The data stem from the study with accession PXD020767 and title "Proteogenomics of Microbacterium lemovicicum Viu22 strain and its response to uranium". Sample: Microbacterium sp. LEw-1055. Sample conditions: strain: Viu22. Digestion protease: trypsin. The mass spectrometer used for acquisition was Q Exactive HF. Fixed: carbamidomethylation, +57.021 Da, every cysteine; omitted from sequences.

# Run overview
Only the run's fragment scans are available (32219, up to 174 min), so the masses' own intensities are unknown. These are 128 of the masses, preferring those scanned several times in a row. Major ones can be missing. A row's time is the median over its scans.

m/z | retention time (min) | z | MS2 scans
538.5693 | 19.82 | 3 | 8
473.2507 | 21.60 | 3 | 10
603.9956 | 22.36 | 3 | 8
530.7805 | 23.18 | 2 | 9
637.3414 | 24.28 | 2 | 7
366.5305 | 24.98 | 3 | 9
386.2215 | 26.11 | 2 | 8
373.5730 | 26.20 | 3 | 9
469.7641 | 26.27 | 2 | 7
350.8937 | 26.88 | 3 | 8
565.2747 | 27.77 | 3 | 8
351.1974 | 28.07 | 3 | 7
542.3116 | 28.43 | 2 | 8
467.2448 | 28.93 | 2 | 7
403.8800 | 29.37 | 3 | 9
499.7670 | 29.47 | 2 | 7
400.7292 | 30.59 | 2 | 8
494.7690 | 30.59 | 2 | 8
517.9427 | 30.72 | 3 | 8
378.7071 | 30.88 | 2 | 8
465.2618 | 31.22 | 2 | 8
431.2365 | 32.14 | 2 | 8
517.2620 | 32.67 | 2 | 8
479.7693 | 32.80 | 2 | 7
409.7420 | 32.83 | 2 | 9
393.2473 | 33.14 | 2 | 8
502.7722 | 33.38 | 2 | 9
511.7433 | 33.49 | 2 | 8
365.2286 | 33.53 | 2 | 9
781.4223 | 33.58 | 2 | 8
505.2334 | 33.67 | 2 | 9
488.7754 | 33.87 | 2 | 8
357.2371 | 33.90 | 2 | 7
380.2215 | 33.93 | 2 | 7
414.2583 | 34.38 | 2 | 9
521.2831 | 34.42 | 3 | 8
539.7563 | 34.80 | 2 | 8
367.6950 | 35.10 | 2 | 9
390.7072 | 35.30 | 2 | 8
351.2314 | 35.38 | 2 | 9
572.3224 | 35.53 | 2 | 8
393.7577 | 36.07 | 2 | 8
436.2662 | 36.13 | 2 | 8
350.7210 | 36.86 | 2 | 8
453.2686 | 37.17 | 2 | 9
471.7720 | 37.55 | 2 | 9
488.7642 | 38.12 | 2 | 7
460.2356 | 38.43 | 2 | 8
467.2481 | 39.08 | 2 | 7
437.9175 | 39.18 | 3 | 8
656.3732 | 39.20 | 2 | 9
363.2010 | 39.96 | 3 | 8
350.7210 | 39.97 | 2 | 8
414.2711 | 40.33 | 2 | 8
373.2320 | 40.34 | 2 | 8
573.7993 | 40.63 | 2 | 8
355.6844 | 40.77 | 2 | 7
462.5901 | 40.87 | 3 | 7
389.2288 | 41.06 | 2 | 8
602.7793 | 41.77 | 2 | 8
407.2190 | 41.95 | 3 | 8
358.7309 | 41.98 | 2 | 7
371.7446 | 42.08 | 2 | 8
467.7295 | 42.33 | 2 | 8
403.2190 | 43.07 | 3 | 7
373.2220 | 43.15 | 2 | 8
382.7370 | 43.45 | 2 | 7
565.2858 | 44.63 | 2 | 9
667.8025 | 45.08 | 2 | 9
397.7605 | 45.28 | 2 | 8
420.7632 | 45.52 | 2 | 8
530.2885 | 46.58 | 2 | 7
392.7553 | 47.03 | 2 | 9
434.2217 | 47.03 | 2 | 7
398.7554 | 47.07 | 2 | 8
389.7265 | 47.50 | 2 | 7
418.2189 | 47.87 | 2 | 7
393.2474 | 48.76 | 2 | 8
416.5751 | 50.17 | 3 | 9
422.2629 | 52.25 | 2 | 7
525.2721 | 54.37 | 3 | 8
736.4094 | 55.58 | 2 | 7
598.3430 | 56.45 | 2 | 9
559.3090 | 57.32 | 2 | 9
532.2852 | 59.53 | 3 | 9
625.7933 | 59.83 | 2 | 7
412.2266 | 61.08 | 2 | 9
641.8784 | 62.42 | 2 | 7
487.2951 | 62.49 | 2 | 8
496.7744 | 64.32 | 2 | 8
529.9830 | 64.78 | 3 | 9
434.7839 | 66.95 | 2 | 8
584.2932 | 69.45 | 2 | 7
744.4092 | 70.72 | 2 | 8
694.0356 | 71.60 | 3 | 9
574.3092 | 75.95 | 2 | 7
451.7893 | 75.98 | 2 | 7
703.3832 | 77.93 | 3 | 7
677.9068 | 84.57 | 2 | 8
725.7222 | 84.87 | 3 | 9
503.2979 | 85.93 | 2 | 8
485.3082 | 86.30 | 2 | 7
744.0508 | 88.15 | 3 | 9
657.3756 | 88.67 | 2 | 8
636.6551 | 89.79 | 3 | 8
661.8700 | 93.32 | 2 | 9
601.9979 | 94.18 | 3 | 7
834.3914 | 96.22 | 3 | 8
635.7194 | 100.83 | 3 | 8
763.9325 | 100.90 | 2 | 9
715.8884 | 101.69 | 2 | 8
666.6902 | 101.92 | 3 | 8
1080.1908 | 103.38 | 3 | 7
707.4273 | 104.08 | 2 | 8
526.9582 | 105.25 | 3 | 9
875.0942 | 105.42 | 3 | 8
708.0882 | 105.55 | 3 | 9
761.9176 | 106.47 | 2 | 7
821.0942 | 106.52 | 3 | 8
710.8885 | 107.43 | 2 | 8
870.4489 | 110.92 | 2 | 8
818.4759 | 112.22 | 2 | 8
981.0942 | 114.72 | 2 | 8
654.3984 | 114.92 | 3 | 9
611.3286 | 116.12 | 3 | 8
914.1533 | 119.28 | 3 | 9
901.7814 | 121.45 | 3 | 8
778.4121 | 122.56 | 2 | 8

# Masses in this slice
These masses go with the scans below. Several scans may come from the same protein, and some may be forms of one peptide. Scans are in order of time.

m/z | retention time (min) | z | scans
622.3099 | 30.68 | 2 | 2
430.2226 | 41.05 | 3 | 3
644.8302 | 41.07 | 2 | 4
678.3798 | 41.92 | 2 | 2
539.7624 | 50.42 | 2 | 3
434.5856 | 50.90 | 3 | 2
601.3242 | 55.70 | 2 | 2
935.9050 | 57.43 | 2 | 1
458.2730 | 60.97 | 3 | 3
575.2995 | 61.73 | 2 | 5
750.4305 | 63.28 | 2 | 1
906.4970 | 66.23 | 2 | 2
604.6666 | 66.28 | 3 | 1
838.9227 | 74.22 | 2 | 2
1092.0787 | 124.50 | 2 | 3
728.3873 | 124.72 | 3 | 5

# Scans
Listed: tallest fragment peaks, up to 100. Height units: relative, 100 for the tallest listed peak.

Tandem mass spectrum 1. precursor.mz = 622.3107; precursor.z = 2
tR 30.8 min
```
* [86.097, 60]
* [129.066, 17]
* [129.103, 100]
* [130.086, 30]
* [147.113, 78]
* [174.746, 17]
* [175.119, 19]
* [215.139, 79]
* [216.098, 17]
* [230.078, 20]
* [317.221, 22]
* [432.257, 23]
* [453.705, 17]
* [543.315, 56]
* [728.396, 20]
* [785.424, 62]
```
Proposed sequence: DNDDKLPEAVK
Confidence: good, 90%
Competing matches: nothing close
Fragment matches: 86.097 = imm. L/I | 129.103 = y1-H2O | 130.086 = y1-NH3 | 147.113 = y1 | 230.078 = b2 | 317.221 = y3 | 543.315 = y5

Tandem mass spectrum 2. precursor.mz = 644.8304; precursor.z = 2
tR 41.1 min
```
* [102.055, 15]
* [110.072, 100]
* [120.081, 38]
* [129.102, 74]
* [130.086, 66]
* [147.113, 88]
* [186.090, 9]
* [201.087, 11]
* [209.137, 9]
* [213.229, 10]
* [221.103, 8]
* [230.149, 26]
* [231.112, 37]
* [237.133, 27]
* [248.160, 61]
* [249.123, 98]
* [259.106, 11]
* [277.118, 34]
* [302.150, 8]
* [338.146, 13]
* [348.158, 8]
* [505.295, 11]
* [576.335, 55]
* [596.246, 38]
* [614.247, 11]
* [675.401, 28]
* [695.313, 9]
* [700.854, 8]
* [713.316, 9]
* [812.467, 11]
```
Proposed sequence: EFAEHVAGSLTK
Confidence: firm, 99%
Competing matches: nothing close
Protein: Single-stranded DNA-binding protein (MTE01_19330, A0A4Y3QNA6, Microbacterium testaceum)
Fragment matches: 102.055 = a1 | 110.072 = imm. H | 120.081 = imm. F | 129.102 = y1-H2O | 130.086 = y1-NH3 | 147.113 = y1 | 201.087 = internal AE | 209.137 = internal HV-CO | 230.149 = y2-H2O | 237.133 = internal HV | 248.160 = y2 | 249.123 = a2 | 259.106 = b2-H2O | 277.118 = b2 | 338.146 = internal AEH | 348.158 = b3 | 505.295 = y5 | 576.335 = y6 | 596.246 = b5-H2O | 614.247 = b5 | 675.401 = y7 | 695.313 = b6-H2O | 713.316 = b6 | 812.467 = y8

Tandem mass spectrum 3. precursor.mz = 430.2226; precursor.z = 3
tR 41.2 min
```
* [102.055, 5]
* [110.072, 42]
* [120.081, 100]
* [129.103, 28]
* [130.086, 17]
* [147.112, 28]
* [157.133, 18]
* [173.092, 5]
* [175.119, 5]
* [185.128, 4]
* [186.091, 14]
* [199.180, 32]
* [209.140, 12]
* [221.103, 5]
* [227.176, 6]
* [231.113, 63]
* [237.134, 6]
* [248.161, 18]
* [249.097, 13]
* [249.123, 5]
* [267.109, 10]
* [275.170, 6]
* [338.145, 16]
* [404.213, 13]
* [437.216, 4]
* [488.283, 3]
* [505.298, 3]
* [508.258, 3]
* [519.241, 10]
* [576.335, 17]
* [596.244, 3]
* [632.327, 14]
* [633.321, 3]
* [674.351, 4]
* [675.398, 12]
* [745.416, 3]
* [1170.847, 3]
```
The same neutral mass as scan 2, at another charge and at about the same time. Shared peaks include scan 2's y1, y2, y5, y6 and y7.
Proposed sequence: EFAEHVAGSLTK
Confidence: good, 90%
Competing matches: nothing close
Protein: Single-stranded DNA-binding protein (MTE01_19330, A0A4Y3QNA6, Microbacterium testaceum)
Fragment matches: 102.055 = a1 | 110.072 = imm. H | 120.081 = imm. F | 129.103 = y1-H2O | 130.086 = y1-NH3 | 147.112 = y1 | 209.140 = internal HV-CO | 237.134 = internal HV | 248.161 = y2 | 249.097 = internal EH-H2O | 249.123 = a2 | 267.109 = internal EH | 338.145 = internal AEH | 437.216 = internal AEHV | 505.298 = y5 | 576.335 = y6 | 596.244 = b5-H2O | 675.398 = y7
Probably co-isolated: LLIDEGAK [z=2] - 227.176 = b2 | 275.170 = y3 | 404.213 = y4 | 519.241 = y5 | 632.327 = y6

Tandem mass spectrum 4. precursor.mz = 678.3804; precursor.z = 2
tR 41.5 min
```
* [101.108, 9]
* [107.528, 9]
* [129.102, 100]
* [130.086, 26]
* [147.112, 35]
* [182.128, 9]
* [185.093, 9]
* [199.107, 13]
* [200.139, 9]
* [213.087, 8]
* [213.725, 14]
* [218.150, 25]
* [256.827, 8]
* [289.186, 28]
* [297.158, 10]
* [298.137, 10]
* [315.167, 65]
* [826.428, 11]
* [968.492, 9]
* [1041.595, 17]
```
Proposed sequence: KADPSVVEAAVAAK
Confidence: firm, 99%
Competing matches: nothing close
Fragment matches: 101.108 = a1 | 129.102 = y1-H2O | 130.086 = y1-NH3 | 147.112 = y1 | 182.128 = b2-H2O | 185.093 = internal PS | 200.139 = b2 | 213.087 = internal DP | 218.150 = y2 | 289.186 = y3 | 297.158 = b3-H2O | 298.137 = b3-NH3 | 315.167 = b3 | 826.428 = b8 | 968.492 = b10 | 1041.595 = y11

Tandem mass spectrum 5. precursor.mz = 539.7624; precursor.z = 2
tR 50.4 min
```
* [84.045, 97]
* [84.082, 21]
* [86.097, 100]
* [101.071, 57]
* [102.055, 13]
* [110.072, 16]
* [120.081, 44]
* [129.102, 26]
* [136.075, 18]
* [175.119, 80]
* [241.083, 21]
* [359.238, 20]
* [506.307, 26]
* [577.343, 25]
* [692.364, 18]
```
Proposed sequence: EEQDAFALR
Confidence: firm, 99%
Competing matches: nothing close
Fragment matches: 84.045 = imm. E-H2O | 86.097 = imm. L/I | 101.071 = imm. Q | 102.055 = a1 | 120.081 = imm. F | 175.119 = y1 | 241.083 = b2-H2O | 359.238 = y3 | 506.307 = y4 | 577.343 = y5 | 692.364 = y6

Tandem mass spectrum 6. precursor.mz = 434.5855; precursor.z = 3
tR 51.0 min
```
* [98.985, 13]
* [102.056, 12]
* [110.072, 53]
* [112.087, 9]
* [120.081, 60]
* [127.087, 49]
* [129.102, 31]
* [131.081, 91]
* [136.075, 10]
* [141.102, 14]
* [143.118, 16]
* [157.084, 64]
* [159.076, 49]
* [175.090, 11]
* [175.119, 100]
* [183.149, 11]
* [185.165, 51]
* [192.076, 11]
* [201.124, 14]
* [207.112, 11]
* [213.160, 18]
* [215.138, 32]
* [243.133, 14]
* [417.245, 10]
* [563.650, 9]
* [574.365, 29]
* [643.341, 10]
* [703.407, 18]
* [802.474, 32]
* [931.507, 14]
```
Proposed sequence: SAVIEVEGLTKR
Confidence: firm, 99%
Competing matches: nothing close
Fragment matches: 102.056 = imm. E | 112.087 = imm. R-NH3 | 131.081 = a2 | 159.076 = b2 | 175.119 = y1 | 574.365 = y5 | 703.407 = y6 | 802.474 = y7 | 931.507 = y8

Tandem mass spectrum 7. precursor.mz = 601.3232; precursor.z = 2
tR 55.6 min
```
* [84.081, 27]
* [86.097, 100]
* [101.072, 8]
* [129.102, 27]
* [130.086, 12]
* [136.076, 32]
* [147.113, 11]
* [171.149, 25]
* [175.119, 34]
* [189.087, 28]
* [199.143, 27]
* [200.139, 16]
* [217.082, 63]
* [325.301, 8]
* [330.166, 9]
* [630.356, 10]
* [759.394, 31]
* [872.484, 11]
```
Proposed sequence: SELLEEQVVR
Confidence: firm, 99%
Competing matches: nothing close
Fragment matches: 86.097 = imm. L/I | 101.072 = imm. Q | 171.149 = internal VV-CO | 175.119 = y1 | 189.087 = a2 | 199.143 = internal VV | 217.082 = b2 | 330.166 = b3 | 630.356 = y5 | 759.394 = y6 | 872.484 = y7

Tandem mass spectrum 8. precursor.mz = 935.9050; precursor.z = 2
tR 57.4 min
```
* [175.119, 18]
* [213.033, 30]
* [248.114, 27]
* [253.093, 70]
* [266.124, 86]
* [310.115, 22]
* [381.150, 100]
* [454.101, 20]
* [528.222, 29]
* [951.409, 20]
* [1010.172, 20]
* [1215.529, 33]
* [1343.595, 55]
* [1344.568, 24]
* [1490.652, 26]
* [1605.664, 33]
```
Proposed sequence: AGHDFGATYSEMESAAAR
Confidence: good, 90%
Competing matches: nothing close
Fragment matches: 175.119 = y1 | 248.114 = b3-H2O | 253.093 = internal HD | 266.124 = b3 | 310.115 = internal GHD | 381.150 = b4 | 528.222 = b5 | 951.409 = y9 | 1215.529 = y11 | 1343.595 = y13 | 1490.652 = y14 | 1605.664 = y15

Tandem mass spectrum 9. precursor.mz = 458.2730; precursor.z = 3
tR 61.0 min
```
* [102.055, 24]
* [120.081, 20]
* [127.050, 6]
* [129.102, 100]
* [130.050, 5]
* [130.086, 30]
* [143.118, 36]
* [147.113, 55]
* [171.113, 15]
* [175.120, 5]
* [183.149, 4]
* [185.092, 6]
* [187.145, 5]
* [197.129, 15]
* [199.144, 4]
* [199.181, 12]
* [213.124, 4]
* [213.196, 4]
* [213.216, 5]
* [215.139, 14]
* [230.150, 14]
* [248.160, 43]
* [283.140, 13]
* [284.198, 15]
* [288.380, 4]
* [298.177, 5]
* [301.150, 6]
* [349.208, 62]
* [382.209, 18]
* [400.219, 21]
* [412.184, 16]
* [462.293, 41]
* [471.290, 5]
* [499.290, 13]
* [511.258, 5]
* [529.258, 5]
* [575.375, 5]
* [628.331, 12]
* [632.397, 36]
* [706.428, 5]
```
Proposed sequence: GDKVVELGLITTK
Confidence: firm, 99%
Competing matches: nothing close
Fragment matches: 102.055 = imm. E | 129.102 = y1-H2O | 130.086 = y1-NH3 | 143.118 = internal LG-CO | 147.113 = y1 | 171.113 = internal LG | 187.145 = internal IT-CO | 197.129 = internal IT-H2O | 199.144 = internal VV | 215.139 = internal IT | 230.150 = y2-H2O | 248.160 = y2 | 283.140 = b3-H2O | 284.198 = internal LGL | 301.150 = b3 | 349.208 = y3 | 382.209 = b4-H2O | 400.219 = b4 | 462.293 = y4 | 471.290 = a5 | 499.290 = b5 | 575.375 = y5 | 628.331 = b6 | 632.397 = y6

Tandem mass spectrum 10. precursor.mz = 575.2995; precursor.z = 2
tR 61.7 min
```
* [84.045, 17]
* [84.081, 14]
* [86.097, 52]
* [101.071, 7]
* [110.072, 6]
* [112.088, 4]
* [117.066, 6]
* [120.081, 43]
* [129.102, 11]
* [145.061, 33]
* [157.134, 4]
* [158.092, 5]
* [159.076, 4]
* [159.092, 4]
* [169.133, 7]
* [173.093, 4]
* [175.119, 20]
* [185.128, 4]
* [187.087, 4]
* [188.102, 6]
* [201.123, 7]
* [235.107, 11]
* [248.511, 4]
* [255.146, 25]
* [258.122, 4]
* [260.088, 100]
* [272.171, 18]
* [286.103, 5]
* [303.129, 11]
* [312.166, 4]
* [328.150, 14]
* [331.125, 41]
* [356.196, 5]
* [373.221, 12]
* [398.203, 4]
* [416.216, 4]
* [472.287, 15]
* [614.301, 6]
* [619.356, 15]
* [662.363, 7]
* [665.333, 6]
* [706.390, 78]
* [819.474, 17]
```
Proposed sequence: SGDAISFVTPR
Confidence: firm, 99%
Competing matches: nothing close
Fragment matches: 86.097 = imm. L/I | 112.088 = imm. R-NH3 | 117.066 = a2 | 120.081 = imm. F | 145.061 = b2 | 157.134 = internal AI-CO | 158.092 = y1-NH3 | 175.119 = y1 | 185.128 = internal AI | 201.123 = internal IS | 235.107 = internal SF | 255.146 = y2-NH3 | 260.088 = b3 | 272.171 = y2 | 303.129 = a4 | 331.125 = b4 | 356.196 = y3-NH3 | 373.221 = y3 | 472.287 = y4 | 619.356 = y5 | 706.390 = y6 | 819.474 = y7

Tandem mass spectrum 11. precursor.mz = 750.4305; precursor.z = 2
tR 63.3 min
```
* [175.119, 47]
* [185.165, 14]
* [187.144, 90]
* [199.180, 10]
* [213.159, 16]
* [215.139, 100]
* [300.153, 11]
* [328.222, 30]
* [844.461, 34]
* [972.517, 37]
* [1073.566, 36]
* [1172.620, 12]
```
Proposed sequence: TILVTGAGGGIGGATVR
Confidence: good, 90%
Competing matches: nothing close
Protein: Short-chain dehydrogenase/reductase (MTE01_21820, A0A4Y3QMZ1, Microbacterium testaceum)
Fragment matches: 175.119 = y1 | 185.165 = internal LV-CO | 187.144 = a2 | 213.159 = internal LV | 215.139 = b2 | 328.222 = b3 | 844.461 = y10 | 972.517 = y12 | 1073.566 = y13

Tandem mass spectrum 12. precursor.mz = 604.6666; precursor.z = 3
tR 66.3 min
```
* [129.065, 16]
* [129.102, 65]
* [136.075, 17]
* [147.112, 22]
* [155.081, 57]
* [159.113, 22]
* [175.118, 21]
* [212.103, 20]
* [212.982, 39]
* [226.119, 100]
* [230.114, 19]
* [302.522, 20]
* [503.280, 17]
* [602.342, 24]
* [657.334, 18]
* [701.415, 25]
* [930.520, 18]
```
Proposed sequence: ATAPQIATQTQVVDQLK
Confidence: good, 90%
Competing matches: nothing close
Fragment matches: 129.102 = y1-H2O | 147.112 = y1 | 155.081 = b2-H2O | 212.103 = internal TQ-H2O | 226.119 = b3-H2O | 230.114 = internal TQ | 503.280 = y4 | 602.342 = y5 | 701.415 = y6 | 930.520 = y8

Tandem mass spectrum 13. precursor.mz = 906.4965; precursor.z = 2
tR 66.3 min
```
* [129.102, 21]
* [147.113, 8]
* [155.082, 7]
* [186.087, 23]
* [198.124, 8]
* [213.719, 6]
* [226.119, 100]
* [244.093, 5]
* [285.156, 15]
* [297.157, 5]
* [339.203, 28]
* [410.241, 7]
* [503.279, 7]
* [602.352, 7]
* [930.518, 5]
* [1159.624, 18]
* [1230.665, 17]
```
The same neutral mass as scan 12, in a different charge state and at about the same time. Recurring here: scan 12's y1, y4, y5 and y8.
Proposed sequence: ATAPQIATQTQVVDQLK
Confidence: good, 90%
Competing matches: nothing close
Fragment matches: 129.102 = y1-H2O | 147.113 = y1 | 155.082 = b2-H2O | 226.119 = b3-H2O | 244.093 = internal DQ | 339.203 = internal PQI | 410.241 = internal APQI | 503.279 = y4 | 602.352 = y5 | 930.518 = y8 | 1159.624 = y10 | 1230.665 = y11

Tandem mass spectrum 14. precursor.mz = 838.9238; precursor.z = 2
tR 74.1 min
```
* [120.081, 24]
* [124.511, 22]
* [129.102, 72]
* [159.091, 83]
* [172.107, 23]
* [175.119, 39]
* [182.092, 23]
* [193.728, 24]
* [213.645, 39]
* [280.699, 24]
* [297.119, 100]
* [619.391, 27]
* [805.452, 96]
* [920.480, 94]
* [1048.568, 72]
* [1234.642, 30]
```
Proposed sequence: QANEWKDGEALFLR
Confidence: good, 90%
Competing matches: nothing close
Protein: Single-stranded DNA-binding protein (MTE01_19330, A0A4Y3QNA6, Microbacterium testaceum)
Fragment matches: 120.081 = imm. F | 159.091 = imm. W | 172.107 = a2 | 175.119 = y1 | 182.092 = b2-H2O | 297.119 = b3-NH3 | 619.391 = y5 | 805.452 = y7 | 920.480 = y8 | 1048.568 = y9 | 1234.642 = y10

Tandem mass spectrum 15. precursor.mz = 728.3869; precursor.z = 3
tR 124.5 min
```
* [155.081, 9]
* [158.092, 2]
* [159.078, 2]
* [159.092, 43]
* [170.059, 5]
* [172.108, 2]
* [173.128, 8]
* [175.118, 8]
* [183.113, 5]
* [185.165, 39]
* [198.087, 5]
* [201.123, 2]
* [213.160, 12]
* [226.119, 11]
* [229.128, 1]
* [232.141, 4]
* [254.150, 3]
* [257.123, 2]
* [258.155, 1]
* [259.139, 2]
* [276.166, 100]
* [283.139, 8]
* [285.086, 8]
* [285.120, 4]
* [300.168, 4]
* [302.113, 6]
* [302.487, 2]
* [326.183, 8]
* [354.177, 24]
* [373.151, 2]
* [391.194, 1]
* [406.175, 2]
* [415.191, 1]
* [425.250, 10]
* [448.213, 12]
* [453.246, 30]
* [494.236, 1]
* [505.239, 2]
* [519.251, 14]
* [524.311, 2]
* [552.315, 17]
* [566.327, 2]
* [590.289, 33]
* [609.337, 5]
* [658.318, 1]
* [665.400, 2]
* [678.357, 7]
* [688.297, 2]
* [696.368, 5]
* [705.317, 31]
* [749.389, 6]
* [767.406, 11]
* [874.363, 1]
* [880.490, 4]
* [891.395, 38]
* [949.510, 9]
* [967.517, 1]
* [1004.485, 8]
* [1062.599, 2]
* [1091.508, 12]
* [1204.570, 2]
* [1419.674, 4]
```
Proposed sequence: VIPGAGAVVGSALSIWDAAGDTR
Confidence: firm, 99%
Competing matches: nothing close
Fragment matches: 155.081 = internal PG | 158.092 = y1-NH3 | 159.078 = internal SA | 159.092 = imm. W | 173.128 = internal LS-CO | 175.118 = y1 | 183.113 = internal LS-H2O | 185.165 = a2 | 201.123 = internal LS | 213.160 = b2 | 226.119 = internal PGA | 257.123 = internal GAGA | 258.155 = y2-H2O | 259.139 = y2-NH3 | 276.166 = y2 | 283.139 = internal PGAG | 300.168 = internal IW | 302.113 = internal WD | 354.177 = internal PGAGA | 373.151 = internal WDA | 391.194 = y3 | 448.213 = y4 | 453.246 = internal PGAGAV | 494.236 = y9-NH3^2 | 519.251 = y5 | 566.327 = b7 | 590.289 = y6 | 665.400 = b8 | 688.297 = y7-NH3 | 705.317 = y7 | 874.363 = y8-NH3 | 891.395 = y8 | 1004.485 = y9 | 1091.508 = y10 | 1419.674 = y14

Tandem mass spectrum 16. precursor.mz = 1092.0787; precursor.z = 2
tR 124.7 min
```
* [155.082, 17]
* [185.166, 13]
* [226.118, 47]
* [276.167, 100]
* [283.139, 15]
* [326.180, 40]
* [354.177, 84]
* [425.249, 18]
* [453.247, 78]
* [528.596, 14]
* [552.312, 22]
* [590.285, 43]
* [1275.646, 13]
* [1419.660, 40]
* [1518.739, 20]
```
The same neutral mass as scan 15, in a different charge state and at about the same time. Shared peaks include that scan's y2, y6 and y14.
Proposed sequence: VIPGAGAVVGSALSIWDAAGDTR
Confidence: tentative, 60%
Competing matches: nothing close
Fragment matches: 155.082 = internal PG | 185.166 = a2 | 226.118 = internal PGA | 276.167 = y2 | 283.139 = internal PGAG | 354.177 = internal PGAGA | 590.285 = y6 | 1275.646 = y12 | 1419.660 = y14 | 1518.739 = y15

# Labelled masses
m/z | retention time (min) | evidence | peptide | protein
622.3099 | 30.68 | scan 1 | DNDDKLPEAVK | -
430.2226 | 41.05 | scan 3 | EFAEHVAGSLTK | Single-stranded DNA-binding protein (A0A4Y3QNA6)
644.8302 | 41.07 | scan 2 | EFAEHVAGSLTK | Single-stranded DNA-binding protein (A0A4Y3QNA6)
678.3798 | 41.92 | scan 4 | KADPSVVEAAVAAK | -
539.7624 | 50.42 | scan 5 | EEQDAFALR | -
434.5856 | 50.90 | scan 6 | SAVIEVEGLTKR | -
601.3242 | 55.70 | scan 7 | SELLEEQVVR | -
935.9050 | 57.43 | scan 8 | AGHDFGATYSEMESAAAR | -
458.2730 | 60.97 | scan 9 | GDKVVELGLITTK | -
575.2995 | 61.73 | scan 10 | SGDAISFVTPR | -
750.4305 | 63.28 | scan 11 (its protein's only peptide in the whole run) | TILVTGAGGGIGGATVR | Short-chain dehydrogenase/reductase (A0A4Y3QMZ1) (rests on one peptide)
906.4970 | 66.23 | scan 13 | ATAPQIATQTQVVDQLK | -
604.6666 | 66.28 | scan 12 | ATAPQIATQTQVVDQLK | -
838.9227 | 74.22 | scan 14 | QANEWKDGEALFLR | Single-stranded DNA-binding protein (A0A4Y3QNA6)
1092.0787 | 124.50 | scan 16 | VIPGAGAVVGSALSIWDAAGDTR (uncertain) | -
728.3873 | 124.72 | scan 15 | VIPGAGAVVGSALSIWDAAGDTR | -

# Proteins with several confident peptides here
- Scans 2, 3 and 14: 2 peptides of Single-stranded DNA-binding protein (MTE01_19330, A0A4Y3QNA6, Microbacterium testaceum). These scans cover residues 43-56 and 62-73 of its 174 residues.